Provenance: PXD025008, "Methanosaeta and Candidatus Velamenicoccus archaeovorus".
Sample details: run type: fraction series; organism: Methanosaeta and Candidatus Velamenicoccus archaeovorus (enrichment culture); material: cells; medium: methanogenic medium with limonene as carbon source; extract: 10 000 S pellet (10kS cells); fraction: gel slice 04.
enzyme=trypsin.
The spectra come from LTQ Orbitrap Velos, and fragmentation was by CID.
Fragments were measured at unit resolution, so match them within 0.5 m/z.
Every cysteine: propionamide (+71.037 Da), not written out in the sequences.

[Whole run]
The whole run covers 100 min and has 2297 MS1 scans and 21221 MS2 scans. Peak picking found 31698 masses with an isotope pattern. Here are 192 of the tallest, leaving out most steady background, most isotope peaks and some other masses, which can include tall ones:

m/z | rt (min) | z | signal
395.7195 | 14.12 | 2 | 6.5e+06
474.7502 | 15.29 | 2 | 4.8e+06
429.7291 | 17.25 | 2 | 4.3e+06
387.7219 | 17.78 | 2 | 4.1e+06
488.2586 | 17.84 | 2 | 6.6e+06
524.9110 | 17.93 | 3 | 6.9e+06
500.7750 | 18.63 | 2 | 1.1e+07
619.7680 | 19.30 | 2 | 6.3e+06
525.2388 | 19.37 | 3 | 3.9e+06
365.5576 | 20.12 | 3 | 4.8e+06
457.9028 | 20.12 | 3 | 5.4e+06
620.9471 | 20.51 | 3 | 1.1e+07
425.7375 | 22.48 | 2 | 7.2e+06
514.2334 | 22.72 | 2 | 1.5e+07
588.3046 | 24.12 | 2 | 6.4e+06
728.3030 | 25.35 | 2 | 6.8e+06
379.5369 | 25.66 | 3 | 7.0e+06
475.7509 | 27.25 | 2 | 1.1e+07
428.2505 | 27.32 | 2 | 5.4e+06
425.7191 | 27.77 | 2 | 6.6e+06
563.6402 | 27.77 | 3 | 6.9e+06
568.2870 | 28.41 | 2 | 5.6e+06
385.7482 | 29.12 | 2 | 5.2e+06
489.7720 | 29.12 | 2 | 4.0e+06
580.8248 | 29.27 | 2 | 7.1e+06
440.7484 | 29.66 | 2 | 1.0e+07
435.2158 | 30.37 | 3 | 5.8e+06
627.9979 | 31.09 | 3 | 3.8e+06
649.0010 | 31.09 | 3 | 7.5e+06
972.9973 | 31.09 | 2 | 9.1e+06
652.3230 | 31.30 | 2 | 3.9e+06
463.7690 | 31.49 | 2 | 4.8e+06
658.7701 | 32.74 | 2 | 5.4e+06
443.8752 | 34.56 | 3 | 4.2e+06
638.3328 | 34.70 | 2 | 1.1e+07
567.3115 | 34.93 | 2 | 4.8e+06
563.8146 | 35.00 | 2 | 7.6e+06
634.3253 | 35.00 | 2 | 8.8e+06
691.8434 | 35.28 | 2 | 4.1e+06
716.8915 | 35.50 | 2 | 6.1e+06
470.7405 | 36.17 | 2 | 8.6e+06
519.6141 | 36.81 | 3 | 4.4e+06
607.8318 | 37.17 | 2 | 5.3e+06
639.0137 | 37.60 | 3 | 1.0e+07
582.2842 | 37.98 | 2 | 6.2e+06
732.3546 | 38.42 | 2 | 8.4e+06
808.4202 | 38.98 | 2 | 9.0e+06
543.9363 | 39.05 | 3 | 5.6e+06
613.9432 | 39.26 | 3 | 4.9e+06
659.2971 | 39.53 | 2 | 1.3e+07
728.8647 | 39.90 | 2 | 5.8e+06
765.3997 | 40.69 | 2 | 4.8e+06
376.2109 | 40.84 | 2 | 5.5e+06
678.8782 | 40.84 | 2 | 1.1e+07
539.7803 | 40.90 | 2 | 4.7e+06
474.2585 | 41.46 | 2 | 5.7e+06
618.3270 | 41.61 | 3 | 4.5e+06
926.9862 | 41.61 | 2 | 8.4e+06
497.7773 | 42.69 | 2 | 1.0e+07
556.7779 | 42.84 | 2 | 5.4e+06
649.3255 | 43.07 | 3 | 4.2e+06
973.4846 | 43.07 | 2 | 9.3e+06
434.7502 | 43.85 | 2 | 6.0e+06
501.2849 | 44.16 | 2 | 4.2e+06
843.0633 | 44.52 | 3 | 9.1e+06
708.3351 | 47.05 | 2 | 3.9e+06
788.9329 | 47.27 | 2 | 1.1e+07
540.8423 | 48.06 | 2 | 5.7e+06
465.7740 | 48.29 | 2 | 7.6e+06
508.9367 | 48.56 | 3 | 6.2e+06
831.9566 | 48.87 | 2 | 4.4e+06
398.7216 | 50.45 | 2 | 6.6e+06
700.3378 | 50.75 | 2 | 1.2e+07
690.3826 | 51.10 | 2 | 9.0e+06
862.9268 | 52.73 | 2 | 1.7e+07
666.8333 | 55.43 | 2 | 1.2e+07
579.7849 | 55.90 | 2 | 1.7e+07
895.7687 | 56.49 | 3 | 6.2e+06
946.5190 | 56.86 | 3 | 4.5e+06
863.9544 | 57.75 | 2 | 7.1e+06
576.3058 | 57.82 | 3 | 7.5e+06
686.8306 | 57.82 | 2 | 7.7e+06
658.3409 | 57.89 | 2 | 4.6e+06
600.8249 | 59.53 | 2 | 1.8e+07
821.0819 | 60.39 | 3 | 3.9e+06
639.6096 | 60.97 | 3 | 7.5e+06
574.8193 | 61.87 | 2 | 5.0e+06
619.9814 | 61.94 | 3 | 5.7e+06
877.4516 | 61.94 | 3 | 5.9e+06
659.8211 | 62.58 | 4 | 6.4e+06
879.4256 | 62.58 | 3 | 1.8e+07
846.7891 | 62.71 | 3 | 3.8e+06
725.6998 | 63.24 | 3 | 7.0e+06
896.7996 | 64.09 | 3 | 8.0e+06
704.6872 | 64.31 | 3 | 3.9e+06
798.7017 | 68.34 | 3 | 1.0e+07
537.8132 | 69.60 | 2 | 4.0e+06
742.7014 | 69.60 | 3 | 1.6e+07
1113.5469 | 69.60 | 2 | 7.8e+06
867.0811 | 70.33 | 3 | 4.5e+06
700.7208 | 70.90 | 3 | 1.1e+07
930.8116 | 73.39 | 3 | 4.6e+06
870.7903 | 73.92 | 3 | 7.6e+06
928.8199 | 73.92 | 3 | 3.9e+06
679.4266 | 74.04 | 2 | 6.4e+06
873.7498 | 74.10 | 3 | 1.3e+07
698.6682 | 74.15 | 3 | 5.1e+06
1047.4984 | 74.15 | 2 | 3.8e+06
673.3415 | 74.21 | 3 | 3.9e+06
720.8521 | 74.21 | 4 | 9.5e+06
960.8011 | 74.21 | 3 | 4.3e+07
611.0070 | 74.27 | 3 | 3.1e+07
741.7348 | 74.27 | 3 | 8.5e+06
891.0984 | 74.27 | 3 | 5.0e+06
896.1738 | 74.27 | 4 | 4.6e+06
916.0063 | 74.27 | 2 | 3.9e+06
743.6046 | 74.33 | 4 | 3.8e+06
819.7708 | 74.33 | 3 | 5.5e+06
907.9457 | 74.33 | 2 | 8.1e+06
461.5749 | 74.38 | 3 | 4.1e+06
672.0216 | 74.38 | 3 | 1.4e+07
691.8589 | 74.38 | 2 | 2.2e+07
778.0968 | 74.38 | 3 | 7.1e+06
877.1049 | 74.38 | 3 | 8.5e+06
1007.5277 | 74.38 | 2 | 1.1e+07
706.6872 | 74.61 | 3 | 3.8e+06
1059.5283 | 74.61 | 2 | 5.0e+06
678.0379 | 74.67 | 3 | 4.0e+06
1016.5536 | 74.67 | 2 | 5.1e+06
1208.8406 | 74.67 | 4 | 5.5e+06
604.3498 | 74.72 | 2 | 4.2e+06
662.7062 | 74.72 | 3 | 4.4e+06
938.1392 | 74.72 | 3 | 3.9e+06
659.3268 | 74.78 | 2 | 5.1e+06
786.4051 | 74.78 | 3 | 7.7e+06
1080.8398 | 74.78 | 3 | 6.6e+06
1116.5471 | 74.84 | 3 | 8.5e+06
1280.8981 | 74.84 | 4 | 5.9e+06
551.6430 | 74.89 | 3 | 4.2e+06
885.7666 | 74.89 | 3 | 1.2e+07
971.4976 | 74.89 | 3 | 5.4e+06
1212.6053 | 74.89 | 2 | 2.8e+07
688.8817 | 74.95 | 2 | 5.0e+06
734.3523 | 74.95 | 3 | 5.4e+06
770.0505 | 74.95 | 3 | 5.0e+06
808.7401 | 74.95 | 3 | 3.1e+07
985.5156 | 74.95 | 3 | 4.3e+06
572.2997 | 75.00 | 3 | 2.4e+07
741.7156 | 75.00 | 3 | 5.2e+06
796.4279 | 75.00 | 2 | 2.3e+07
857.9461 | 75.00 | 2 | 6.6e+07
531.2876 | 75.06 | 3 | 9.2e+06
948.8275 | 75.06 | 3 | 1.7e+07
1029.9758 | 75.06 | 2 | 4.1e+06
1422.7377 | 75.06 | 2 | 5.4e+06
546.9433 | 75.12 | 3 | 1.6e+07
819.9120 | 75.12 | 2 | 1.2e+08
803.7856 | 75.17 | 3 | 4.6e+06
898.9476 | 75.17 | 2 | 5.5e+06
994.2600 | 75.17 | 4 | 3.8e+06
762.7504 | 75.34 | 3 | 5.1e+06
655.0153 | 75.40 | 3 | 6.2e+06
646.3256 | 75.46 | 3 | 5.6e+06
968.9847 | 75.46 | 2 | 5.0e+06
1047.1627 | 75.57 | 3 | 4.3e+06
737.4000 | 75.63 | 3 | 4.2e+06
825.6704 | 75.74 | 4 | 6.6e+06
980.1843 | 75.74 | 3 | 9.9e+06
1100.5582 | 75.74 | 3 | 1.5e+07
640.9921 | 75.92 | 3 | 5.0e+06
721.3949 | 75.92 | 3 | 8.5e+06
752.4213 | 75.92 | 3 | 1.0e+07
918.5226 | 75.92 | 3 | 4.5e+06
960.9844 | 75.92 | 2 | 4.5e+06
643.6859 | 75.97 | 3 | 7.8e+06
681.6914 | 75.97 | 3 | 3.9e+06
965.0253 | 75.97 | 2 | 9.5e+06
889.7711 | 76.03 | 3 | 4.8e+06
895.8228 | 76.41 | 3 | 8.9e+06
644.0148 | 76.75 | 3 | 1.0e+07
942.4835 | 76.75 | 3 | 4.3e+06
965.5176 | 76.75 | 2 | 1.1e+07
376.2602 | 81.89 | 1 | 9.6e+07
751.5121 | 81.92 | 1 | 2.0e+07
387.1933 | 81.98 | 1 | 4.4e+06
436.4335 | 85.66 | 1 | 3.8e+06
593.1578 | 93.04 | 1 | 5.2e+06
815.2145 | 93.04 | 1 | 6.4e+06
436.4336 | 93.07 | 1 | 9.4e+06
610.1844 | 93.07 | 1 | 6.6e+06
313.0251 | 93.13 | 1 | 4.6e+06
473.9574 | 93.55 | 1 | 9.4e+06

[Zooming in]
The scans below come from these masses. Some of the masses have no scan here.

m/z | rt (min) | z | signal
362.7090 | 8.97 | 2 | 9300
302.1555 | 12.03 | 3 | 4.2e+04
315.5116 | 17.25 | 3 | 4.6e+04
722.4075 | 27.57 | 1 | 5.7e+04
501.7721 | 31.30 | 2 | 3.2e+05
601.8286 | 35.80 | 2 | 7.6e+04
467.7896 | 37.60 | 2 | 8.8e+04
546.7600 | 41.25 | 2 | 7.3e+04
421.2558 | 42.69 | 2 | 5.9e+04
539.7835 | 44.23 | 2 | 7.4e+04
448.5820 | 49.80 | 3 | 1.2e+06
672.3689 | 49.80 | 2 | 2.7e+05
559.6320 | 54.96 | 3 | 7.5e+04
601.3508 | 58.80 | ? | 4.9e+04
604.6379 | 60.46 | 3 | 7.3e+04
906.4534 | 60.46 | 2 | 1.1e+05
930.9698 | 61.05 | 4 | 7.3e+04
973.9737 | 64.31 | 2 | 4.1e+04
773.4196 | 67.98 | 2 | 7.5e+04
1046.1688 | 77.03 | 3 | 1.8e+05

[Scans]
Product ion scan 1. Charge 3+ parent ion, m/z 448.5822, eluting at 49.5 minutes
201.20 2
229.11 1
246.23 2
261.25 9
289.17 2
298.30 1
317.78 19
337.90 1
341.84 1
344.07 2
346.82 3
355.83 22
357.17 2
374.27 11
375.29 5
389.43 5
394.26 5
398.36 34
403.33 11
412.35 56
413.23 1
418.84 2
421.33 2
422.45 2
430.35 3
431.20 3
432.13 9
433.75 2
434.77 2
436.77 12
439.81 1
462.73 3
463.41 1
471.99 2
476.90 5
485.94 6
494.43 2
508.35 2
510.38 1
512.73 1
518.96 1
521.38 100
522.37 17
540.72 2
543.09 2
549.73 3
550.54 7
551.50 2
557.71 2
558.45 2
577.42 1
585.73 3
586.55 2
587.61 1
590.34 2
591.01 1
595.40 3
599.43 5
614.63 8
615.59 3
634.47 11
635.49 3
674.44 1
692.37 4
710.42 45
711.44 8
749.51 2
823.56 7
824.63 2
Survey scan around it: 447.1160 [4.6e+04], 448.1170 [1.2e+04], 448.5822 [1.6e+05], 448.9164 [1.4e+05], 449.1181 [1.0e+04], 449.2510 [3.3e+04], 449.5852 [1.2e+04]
Proposed peptides:
1) GIHLSSDIFQVK | secure, 99%
What each peak is:
ion	m/z
y3	374.27
y4	521.38
y4(2+)	261.25
y5	634.47
y5(2+)	317.78
y7(2+)	418.84
b6	595.40
b7	710.42
b7(2+)	355.83
b8	823.56
b8(2+)	412.35
b9(2+)	485.94
b11(2+)	599.43
b7-18	692.37
b4-18 or b8-18(2+)	403.33
y4 M+1	522.37
y5 M+1	635.49
b7 M+1	711.44
b8 M+1	824.63

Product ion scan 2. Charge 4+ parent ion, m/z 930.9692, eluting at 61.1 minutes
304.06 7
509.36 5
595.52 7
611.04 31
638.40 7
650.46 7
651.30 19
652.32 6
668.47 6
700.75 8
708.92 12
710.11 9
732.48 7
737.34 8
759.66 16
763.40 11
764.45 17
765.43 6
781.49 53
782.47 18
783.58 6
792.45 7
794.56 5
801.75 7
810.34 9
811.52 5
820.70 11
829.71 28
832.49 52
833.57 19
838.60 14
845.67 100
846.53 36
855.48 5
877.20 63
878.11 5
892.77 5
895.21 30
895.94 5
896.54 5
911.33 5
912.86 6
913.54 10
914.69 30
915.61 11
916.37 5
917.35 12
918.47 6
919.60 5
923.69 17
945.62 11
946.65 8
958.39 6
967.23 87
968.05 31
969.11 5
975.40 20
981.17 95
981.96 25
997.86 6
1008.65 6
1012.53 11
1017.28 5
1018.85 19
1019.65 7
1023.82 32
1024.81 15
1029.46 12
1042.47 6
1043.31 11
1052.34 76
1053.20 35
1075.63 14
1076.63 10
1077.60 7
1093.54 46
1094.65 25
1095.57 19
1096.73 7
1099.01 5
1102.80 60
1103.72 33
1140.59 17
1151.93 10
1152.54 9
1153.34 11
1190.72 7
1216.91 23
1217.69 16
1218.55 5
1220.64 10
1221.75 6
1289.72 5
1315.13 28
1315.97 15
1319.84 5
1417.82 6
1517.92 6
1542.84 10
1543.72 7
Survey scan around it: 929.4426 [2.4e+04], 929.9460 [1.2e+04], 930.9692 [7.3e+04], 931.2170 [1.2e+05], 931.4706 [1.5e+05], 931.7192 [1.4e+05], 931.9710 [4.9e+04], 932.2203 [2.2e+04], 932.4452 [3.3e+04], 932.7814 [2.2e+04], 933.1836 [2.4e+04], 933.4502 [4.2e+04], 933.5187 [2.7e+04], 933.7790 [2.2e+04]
Proposed peptides:
1) QPIEEALPSQPVEVTGLSGVPEAGDHFYVVRDER | secure, 99%
What each peak is:
ion	m/z
y2	304.06
y9	1220.64
y9(2+)	611.04
y12(2+)	732.48
y14(2+)	845.67
y16(2+)	923.69
y18(2+)	1023.82
y19(2+)	1052.34
y20(2+)	1102.80
y21(2+)	1151.93
y22(2+)	1216.91
y24(2+)	1315.13
y24(3+)	877.20
y27(3+)	981.17
y28(3+)	1018.85
b7	781.49
b10	1093.54
b11	1190.72
b12	1289.72
b14	1517.92
b26(2+)	1319.84
b6-17	651.30
b7-18	763.40
b7-17	764.45
b10-18	1075.63
b16(2+) or y23-18(3+)	838.60
b17(2+) or y15(2+)	895.21
b19(2+) or y17(2+)	967.23
b6-17 M+1	652.32
b7-17 M+1	765.43
b7 M+1	782.47
b10-18 M+1	1076.63
b10 M+1	1094.65
y9 M+1	1221.75

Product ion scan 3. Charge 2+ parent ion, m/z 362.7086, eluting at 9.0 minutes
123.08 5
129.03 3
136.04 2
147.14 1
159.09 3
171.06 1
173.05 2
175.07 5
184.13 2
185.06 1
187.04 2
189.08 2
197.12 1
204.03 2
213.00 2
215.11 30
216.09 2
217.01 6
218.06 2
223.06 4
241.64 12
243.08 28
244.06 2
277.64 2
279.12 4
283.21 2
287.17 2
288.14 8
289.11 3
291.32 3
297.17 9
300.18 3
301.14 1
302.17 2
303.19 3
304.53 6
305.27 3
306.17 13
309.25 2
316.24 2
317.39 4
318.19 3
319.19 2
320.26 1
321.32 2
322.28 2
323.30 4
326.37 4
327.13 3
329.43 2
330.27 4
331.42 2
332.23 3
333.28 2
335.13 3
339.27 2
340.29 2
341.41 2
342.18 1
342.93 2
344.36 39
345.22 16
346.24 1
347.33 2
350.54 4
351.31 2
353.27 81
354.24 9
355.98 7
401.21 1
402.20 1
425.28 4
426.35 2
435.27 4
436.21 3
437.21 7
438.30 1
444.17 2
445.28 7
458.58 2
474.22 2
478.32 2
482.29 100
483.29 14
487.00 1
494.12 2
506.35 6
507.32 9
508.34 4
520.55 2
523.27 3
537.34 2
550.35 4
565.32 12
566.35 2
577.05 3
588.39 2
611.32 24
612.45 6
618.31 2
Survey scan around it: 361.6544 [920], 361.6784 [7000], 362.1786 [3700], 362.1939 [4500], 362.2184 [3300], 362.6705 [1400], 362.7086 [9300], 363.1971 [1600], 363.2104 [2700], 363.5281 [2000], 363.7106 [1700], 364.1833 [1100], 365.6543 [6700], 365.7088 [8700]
Proposed peptides: none found

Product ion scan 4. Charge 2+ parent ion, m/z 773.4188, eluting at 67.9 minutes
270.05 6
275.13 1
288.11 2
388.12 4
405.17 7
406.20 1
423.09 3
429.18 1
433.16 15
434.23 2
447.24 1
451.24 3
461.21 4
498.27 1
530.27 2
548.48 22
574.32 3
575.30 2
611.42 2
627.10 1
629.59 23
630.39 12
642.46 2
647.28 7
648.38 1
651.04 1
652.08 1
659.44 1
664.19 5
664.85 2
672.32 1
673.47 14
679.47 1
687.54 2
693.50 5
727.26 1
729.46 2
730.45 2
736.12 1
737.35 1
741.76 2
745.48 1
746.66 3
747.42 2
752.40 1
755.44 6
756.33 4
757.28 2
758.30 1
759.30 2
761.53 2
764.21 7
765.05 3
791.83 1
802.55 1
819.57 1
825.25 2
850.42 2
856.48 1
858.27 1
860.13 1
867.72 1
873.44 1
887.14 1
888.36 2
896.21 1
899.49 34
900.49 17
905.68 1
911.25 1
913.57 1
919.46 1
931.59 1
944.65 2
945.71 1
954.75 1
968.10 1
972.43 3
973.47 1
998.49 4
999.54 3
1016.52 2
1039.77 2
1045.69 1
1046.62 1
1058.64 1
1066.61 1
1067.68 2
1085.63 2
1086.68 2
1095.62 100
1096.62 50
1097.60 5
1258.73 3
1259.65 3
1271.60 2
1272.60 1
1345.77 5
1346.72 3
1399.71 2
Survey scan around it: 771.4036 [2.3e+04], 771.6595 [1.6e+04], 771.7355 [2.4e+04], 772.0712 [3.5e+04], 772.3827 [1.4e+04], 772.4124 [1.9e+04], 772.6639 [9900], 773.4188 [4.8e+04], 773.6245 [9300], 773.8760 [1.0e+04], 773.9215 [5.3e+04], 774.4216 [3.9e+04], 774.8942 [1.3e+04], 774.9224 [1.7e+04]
Proposed peptides:
1) SLSYPVPDLLWQK | secure, 99%
What each peak is:
ion	m/z
y3	461.21
y4	574.32
y5	687.54
y7	899.49
y8	998.49
y9	1095.62
y9(2+)	548.48
y10	1258.73
y10(2+)	629.59
y11	1345.77
y11(2+)	673.47
b4	451.24
b6	647.28
b9	972.43
b10	1085.63
b3-18	270.05
b4-18	433.16
y4 M+1	575.30
b6 M+1	648.38
y7 M+1	900.49
b9 M+1	973.47
y8 M+1	999.54
y9 M+1	1096.62
y10 M+1	1259.65
y11 M+1	1346.72

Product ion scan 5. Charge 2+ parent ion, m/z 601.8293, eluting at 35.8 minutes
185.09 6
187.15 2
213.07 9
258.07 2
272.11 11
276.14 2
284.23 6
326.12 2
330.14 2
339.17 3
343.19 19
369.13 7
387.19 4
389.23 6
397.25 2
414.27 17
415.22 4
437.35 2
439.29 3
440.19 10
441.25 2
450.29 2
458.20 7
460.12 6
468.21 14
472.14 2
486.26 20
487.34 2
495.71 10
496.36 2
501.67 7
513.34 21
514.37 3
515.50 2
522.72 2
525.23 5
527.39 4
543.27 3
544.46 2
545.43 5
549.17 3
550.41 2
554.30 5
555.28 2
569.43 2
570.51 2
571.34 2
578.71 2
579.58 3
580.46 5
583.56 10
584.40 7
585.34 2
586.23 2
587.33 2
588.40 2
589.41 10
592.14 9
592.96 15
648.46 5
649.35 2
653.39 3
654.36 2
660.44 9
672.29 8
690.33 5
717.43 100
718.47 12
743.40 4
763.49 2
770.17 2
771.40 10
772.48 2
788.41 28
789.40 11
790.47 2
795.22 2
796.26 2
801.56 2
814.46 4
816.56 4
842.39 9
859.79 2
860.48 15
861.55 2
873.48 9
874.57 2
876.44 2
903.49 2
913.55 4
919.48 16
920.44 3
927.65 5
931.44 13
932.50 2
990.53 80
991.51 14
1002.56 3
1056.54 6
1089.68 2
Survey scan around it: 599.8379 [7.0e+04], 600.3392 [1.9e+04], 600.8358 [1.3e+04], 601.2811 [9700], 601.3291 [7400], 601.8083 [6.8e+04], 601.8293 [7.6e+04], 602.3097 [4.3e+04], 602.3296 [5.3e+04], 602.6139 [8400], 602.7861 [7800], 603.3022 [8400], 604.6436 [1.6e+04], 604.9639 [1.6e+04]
Proposed peptides:
1) IVAMAQEALEK | probable, 90%
What each peak is:
ion	m/z
y2	276.14
y3	389.23
y5	589.41
y6	717.43
y7	788.41
y8	919.48
y9	990.53
y9(2+)	495.71
y10	1089.68
y10(2+)	545.43
b2	213.07
b3	284.23
b4	415.22
b5	486.26
b7	743.40
b8	814.46
b9	927.65
b10	1056.54
y5-18	571.34
y7-17	771.40
b4-18	397.25
b5-18	468.21
a2	185.09
a4	387.19
precursor-18(2+)	592.96
b5 M+1	487.34
y6 M+1	718.47
y7-17 M+1	772.48
y7 M+1	789.40
y8 M+1	920.44
y9 M+1	991.51

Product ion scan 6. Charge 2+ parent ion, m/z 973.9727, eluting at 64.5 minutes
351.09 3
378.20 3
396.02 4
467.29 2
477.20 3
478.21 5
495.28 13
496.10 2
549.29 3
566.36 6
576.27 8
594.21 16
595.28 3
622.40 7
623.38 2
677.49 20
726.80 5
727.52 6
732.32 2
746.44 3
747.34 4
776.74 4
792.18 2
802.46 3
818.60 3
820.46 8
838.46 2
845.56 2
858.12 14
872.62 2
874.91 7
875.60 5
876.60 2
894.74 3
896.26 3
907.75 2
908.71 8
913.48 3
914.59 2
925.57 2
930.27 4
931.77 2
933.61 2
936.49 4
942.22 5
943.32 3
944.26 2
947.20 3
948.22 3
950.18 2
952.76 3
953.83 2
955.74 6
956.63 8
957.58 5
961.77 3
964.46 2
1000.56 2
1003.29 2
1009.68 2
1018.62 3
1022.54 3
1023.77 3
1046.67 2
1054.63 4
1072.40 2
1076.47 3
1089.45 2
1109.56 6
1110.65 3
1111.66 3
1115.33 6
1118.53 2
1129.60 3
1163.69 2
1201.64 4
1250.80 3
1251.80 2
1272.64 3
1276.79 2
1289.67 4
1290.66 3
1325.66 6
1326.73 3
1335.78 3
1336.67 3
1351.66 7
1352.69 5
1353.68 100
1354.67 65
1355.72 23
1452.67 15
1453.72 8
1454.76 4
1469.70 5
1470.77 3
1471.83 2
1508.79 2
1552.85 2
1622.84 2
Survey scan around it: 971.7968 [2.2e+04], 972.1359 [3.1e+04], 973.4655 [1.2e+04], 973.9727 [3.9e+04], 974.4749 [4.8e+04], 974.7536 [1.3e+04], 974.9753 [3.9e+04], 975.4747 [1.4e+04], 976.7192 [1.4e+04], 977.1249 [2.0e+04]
Proposed peptides:
1) TMYVVPFSM[Oxidation]GPVGSPFSK | secure, 99%
What each peak is:
ion	m/z
y6	622.40
y8	818.60
y10	1022.54
y11	1109.56
y13	1353.68
y13(2+)	677.49
y14	1452.67
y16(2+)	858.12
b4	495.28
b5	594.21
b7	838.46
b8	925.57
b10	1129.60
b12	1325.66
b14	1469.70
b3-18	378.20
b4-18	477.20
b5-18	576.27
b7-18	820.46
a4	467.29
a5	566.36
b4 M+1	496.10
b5 M+1	595.28
y6 M+1	623.38
y11 M+1	1110.65
b12 M+1	1326.73
y13 M+1	1354.67
y14 M+1	1453.72
b14 M+1	1470.77

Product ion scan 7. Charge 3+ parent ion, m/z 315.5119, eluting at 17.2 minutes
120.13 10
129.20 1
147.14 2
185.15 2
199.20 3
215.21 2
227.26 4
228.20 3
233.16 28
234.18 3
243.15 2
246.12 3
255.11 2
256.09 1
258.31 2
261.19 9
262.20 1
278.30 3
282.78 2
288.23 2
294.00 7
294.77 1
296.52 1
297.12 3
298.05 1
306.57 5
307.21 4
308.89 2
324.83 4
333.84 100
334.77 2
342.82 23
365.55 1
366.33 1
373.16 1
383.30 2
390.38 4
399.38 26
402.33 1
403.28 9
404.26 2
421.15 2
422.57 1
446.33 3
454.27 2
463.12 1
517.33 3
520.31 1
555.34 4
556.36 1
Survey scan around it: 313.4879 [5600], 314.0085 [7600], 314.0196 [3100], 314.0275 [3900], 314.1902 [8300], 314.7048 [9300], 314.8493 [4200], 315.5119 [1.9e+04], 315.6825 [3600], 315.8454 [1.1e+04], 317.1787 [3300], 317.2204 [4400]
Proposed peptides:
1) FIETAHVK | secure, 99%
What each peak is:
ion	m/z
y5	555.34
y5(2+)	278.30
y6(2+)	342.82
y7(2+)	399.38
b2	261.19
y6-18(2+)	333.84
b2-18	243.15
a2	233.16
imm F	120.13
y5 M+1	556.36

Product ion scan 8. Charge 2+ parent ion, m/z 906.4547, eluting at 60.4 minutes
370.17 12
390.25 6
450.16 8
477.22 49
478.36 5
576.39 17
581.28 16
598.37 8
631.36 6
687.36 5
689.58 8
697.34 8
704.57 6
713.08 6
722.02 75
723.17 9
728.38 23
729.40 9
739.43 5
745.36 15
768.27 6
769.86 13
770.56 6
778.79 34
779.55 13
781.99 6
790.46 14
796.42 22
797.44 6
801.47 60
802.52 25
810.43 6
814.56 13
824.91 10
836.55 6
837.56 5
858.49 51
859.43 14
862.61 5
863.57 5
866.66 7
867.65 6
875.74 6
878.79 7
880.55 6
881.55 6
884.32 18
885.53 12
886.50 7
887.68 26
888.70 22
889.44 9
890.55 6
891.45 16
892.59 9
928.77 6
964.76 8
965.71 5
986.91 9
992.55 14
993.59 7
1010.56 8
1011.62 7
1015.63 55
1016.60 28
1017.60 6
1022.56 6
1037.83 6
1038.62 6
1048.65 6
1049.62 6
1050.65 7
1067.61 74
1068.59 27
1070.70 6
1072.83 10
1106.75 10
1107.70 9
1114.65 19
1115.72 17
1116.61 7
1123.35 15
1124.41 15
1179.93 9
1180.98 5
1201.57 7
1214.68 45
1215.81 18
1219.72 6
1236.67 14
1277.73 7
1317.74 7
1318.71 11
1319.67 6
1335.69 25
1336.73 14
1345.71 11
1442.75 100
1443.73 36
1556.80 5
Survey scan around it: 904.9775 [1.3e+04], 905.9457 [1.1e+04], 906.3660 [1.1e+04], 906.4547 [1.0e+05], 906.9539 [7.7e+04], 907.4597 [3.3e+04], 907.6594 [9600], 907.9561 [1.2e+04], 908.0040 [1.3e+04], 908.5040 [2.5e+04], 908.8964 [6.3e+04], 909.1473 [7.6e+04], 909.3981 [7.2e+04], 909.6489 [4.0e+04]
Proposed peptides:
1) ALANPMFYNTLVSADGK | secure, 99%
What each peak is:
ion	m/z
y4	390.25
y5	477.22
y6	576.39
y7	689.58
y8	790.46
y10	1067.61
y11	1214.68
y12	1345.71
y13	1442.75
y13(2+)	722.02
y14	1556.80
y14(2+)	778.79
y15(2+)	814.56
b4	370.17
b6	598.37
b7	745.36
b9	1022.56
b11	1236.67
b12	1335.69
y10-17	1050.65
b6-17	581.28
b7-17	728.38
b8-17	891.45
b11-17	1219.72
b12-18	1317.74
b12-17	1318.71
a8	880.55
y5 M+1	478.36
b7-17 M+1	729.40
b8-17 M+1	892.59
y10 M+1	1068.59
y11 M+1	1215.81
b12-17 M+1	1319.67
b12 M+1	1336.73
y13 M+1	1443.73

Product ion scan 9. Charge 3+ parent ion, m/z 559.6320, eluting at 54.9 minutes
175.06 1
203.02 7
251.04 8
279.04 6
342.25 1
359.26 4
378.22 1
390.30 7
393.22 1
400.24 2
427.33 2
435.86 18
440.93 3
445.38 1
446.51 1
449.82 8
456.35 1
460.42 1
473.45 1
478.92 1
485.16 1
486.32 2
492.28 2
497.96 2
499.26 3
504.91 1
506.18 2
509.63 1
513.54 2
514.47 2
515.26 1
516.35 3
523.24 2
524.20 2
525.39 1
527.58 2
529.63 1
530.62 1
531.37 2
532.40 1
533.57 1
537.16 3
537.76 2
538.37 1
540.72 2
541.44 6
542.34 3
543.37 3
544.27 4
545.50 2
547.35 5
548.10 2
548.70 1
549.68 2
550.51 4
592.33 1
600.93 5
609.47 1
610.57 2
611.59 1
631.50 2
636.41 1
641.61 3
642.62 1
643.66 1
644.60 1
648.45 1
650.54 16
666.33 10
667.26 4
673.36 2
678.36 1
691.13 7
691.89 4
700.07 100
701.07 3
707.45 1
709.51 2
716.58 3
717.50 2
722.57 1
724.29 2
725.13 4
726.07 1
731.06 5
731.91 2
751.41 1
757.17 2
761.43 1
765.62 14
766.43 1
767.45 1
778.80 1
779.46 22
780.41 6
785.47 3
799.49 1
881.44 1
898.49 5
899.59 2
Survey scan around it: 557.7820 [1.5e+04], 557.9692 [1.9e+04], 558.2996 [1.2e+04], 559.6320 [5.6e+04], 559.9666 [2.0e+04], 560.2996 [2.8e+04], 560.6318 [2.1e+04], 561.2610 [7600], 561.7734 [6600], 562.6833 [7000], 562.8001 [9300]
Proposed peptides:
1) FMVVHNGIIENYLK | secure, 99%
What each peak is:
ion	m/z
y5	666.33
y6	779.46
y10(2+)	600.93
y11(2+)	650.54
y12(2+)	700.07
y13(2+)	765.62
b7	785.47
b8	898.49
b8(2+)	449.82
y5 M+1	667.26
y6 M+1	780.41
b8 M+1	899.59

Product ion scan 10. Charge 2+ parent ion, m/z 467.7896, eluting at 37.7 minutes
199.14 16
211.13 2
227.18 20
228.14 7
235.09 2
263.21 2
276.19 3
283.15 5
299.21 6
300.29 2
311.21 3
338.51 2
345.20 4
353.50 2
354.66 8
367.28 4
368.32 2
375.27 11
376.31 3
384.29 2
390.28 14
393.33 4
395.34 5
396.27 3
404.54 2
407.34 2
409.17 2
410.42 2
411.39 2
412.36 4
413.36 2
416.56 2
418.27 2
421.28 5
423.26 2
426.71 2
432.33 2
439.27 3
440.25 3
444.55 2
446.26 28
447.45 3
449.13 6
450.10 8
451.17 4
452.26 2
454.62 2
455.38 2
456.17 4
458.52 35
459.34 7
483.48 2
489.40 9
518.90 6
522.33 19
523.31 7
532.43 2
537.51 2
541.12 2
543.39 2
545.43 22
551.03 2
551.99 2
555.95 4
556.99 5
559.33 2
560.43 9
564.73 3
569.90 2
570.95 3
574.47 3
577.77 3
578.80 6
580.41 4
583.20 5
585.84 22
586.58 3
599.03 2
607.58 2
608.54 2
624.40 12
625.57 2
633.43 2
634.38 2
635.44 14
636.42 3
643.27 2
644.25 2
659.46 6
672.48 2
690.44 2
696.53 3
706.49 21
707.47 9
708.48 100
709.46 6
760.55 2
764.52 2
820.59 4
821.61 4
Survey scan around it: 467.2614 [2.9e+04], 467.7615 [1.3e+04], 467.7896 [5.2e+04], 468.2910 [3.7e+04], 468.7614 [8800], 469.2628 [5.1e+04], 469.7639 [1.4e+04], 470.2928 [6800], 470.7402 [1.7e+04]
Proposed peptides:
1) LLYVAVTR | secure, 99%
What each peak is:
ion	m/z
y2	276.19
y3	375.27
y4	446.26
y5	545.43
y6	708.48
y7	821.61
b2	227.18
b3	390.28
b4	489.40
b5	560.43
b6	659.46
y6-18	690.44
a2	199.14
precursor-18(2+)	458.52
y3 M+1	376.31
y4 M+1	447.45
y6 M+1	709.46

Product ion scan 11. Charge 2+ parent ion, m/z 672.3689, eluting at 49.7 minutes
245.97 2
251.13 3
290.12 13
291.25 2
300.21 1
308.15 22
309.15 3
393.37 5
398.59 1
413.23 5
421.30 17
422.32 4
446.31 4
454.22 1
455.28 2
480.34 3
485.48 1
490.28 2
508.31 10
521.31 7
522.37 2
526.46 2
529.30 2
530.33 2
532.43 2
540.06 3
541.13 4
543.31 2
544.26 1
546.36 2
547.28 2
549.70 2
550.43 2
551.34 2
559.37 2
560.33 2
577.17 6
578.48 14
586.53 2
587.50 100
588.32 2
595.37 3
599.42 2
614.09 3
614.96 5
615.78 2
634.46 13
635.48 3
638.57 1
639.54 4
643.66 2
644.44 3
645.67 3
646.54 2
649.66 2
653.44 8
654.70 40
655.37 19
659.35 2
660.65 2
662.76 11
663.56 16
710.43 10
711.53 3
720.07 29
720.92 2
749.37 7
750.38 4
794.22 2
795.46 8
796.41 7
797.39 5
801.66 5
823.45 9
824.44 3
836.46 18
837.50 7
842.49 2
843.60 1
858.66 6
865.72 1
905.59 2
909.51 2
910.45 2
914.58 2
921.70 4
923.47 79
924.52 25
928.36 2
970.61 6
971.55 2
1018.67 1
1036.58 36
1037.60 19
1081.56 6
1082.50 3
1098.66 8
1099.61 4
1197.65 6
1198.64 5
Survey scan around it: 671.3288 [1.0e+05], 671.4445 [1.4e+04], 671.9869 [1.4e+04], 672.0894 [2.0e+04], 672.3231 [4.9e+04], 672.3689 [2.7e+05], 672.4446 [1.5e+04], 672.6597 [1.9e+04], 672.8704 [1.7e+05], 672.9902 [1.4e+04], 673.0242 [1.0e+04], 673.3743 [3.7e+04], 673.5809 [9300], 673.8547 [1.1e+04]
The same neutral mass as scan 1, at another charge and at about the same time. Shared peaks include that scan's b6, b7, b8, y4 and y5.
Proposed peptides:
1) GIHLSSDIFQVK | secure, 99%
What each peak is:
ion	m/z
y4	521.31
y5	634.46
y6	749.37
y7	836.46
y8	923.47
y9	1036.58
y10(2+)	587.50
b3	308.15
b4	421.30
b5	508.31
b6	595.37
b7	710.43
b8	823.45
b9	970.61
b10	1098.66
b11	1197.65
y8-18	905.59
y10-18(2+)	578.48
b3-18	290.12
b10-17	1081.56
a4	393.37
a5	480.34
a8	795.46
precursor-18(2+)	663.56
b4 M+1	422.32
y4 M+1	522.37
y5 M+1	635.48
b7 M+1	711.53
y6 M+1	750.38
b8 M+1	824.44
y7 M+1	837.50
y8 M+1	924.52
b9 M+1	971.55
y9 M+1	1037.60
b10-17 M+1	1082.50
b10 M+1	1099.61
b11 M+1	1198.64

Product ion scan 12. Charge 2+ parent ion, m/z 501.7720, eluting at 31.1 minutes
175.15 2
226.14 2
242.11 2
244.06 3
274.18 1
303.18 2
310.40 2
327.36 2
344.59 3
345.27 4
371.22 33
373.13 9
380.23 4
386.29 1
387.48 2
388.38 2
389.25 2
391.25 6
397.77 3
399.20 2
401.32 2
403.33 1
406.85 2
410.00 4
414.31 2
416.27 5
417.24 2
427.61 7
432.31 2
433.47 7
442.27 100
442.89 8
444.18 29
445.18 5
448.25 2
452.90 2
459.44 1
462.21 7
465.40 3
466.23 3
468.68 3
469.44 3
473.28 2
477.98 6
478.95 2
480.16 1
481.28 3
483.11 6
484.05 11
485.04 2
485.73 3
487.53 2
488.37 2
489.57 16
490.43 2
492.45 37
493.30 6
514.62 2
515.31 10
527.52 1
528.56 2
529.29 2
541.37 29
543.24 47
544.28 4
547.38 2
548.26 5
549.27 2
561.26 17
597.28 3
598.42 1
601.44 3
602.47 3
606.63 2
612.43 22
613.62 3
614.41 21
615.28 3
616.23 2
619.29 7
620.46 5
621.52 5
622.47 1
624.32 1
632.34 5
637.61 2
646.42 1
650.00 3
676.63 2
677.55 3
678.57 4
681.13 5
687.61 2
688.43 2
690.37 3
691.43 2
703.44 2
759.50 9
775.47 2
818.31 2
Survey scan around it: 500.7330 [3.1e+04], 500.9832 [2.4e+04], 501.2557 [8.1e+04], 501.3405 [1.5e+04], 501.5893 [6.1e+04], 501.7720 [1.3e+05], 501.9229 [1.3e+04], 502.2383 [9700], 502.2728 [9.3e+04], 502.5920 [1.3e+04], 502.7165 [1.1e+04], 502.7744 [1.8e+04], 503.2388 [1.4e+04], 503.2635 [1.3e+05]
Proposed peptides:
1) ENFAVAPVR | secure, 99%
What each peak is:
ion	m/z
y3	371.22
y4	442.27
y5	541.37
y6	612.43
y7	759.50
b2	244.06
b3	391.25
b4	462.21
b5	561.26
b6	632.34
b3-18	373.13
b4-18	444.18
b5-18	543.24
b6-18	614.41
precursor-18(2+)	492.45
y6 M+1	613.62

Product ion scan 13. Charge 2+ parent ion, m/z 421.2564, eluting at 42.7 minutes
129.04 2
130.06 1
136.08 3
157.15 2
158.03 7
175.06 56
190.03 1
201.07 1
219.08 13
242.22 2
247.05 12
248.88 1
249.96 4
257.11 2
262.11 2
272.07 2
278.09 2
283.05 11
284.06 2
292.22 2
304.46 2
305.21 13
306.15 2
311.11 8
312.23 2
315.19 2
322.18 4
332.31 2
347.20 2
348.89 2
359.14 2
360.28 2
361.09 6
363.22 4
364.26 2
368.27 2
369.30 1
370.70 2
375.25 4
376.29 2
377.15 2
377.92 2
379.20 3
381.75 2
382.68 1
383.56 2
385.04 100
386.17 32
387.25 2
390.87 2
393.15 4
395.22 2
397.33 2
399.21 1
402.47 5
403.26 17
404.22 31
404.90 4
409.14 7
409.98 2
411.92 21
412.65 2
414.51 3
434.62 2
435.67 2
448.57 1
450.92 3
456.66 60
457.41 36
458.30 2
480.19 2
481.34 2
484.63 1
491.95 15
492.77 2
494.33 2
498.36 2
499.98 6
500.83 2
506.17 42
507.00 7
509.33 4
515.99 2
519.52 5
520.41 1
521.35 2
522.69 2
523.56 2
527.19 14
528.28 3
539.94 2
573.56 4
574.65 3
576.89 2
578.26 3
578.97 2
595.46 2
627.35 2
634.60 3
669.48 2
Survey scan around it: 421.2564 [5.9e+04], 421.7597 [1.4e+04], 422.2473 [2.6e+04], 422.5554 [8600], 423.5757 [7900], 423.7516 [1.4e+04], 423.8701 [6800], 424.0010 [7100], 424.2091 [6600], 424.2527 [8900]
Proposed peptides: no reliable match

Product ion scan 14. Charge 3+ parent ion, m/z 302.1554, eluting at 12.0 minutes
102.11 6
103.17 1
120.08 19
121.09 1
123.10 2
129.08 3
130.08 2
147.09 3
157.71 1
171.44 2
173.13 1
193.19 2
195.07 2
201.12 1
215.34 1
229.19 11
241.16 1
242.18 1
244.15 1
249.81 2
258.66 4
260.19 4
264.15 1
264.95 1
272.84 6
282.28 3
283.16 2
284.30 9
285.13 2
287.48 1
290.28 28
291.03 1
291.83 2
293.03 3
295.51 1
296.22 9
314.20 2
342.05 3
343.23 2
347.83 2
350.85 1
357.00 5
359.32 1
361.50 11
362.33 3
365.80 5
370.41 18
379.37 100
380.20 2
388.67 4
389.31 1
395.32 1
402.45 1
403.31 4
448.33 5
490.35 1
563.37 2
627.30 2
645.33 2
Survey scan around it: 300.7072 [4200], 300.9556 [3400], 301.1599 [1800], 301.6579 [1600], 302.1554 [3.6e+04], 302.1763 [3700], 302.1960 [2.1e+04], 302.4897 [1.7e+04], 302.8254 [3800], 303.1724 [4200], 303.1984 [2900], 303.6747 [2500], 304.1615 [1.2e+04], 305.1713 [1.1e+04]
Proposed peptides:
1) FGHDSTIK | secure, 99%
What each peak is:
ion	m/z
y1	147.09
y2	260.19
y3	361.50
y4	448.33
y5	563.37
y5(2+)	282.28
y7(2+)	379.37
b3	342.05
b4(2+)	229.19
b5(2+)	272.84
b6	645.33
y1-18	129.08
y7-18(2+)	370.41
precursor-18(3+)	296.22
imm F	120.08
y3 M+1	362.33

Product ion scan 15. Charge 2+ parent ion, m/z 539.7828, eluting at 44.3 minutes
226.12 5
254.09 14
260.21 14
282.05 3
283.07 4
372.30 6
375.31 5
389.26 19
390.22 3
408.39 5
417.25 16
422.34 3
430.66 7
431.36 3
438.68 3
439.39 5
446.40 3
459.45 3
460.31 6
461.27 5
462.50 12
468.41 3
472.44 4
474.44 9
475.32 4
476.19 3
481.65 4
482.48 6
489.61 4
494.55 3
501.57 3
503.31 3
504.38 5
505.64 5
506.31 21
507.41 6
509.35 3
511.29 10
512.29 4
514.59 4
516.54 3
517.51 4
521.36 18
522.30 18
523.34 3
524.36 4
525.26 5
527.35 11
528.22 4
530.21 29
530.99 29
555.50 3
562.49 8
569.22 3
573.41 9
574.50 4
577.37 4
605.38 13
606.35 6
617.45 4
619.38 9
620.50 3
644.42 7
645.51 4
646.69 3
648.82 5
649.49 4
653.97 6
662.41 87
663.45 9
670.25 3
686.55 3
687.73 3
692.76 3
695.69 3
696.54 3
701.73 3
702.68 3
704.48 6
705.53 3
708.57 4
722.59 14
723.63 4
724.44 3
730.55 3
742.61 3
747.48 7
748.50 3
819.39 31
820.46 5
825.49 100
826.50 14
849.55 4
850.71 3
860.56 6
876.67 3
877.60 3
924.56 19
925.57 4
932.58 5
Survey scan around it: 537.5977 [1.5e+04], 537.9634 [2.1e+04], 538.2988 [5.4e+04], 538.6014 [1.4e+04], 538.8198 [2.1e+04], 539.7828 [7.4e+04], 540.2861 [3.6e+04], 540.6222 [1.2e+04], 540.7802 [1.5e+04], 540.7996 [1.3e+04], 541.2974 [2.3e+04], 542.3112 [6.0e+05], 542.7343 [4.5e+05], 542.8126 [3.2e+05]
Proposed peptides:
1) GPVYGVMDLK | secure, 99%
What each peak is:
ion	m/z
y2	260.21
y3	375.31
y4	506.31
y5	605.38
y6	662.41
y7	825.49
y8	924.56
y9(2+)	511.29
b3	254.09
b4	417.25
b6	573.41
b7	704.48
b8	819.39
b9	932.58
y6-18	644.42
a4	389.26
precursor-18(2+)	530.99
y4 M+1	507.41
b6 M+1	574.50
y5 M+1	606.35
y6 M+1	663.45
b7 M+1	705.53
b8 M+1	820.46
y7 M+1	826.50
y8 M+1	925.57

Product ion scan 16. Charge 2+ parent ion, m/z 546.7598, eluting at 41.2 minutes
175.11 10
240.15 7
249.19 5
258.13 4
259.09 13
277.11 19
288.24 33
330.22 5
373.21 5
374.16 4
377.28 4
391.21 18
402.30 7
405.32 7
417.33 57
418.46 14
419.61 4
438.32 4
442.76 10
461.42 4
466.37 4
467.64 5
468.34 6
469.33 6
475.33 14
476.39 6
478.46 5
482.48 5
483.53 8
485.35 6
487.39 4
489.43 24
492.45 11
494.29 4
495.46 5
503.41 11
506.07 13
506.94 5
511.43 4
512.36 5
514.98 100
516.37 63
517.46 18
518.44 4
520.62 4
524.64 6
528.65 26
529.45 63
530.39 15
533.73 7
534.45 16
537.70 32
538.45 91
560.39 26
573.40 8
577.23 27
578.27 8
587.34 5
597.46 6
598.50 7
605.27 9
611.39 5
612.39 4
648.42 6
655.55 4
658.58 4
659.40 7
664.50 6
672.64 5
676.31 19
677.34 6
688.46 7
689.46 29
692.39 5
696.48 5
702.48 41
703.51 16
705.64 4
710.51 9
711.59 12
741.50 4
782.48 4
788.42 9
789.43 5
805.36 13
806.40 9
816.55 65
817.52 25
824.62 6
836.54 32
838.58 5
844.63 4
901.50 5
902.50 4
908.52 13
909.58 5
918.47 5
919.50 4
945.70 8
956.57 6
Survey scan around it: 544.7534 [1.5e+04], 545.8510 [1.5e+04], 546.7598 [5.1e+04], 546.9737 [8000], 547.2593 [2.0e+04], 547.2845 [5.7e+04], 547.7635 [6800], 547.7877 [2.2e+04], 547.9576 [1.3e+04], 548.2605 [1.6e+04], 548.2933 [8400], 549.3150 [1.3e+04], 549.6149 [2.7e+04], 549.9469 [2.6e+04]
Proposed peptides:
1) M[Oxidation]ENWVELR | secure, 99%
What each peak is:
ion	m/z
y1	175.11
y2	288.24
y3	417.33
y4	516.37
y5	702.48
y6	816.55
b2	277.11
b3	391.21
b4	577.23
b5	676.31
b6	805.36
b7	918.47
b2-18	259.09
b3-18	373.21
b5-17	659.40
b6-17	788.42
b7-17	901.50
a2	249.19
precursor-18(2+)	537.70
y3 M+1	418.46
y4 M+1	517.46
b4 M+1	578.27
b5 M+1	677.34
y5 M+1	703.51
b6-17 M+1	789.43
y6 M+1	817.52

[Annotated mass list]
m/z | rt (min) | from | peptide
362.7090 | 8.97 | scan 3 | unlabelled
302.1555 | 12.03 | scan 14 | FGHDSTIK
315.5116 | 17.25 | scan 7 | FIETAHVK
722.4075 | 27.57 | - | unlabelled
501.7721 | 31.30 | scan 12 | ENFAVAPVR
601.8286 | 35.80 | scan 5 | IVAMAQEALEK
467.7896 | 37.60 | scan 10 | LLYVAVTR
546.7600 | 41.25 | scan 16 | M[Oxidation]ENWVELR
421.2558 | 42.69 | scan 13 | unlabelled
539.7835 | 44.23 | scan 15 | GPVYGVMDLK
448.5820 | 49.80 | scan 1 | GIHLSSDIFQVK
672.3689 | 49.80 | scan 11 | GIHLSSDIFQVK
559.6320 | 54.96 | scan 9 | FMVVHNGIIENYLK
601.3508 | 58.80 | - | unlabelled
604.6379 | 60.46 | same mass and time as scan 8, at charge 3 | ALANPMFYNTLVSADGK
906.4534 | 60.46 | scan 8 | ALANPMFYNTLVSADGK
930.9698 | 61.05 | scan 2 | QPIEEALPSQPVEVTGLSGVPEAGDHFYVVRDER
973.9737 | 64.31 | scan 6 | TMYVVPFSM[Oxidation]GPVGSPFSK
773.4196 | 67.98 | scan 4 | SLSYPVPDLLWQK
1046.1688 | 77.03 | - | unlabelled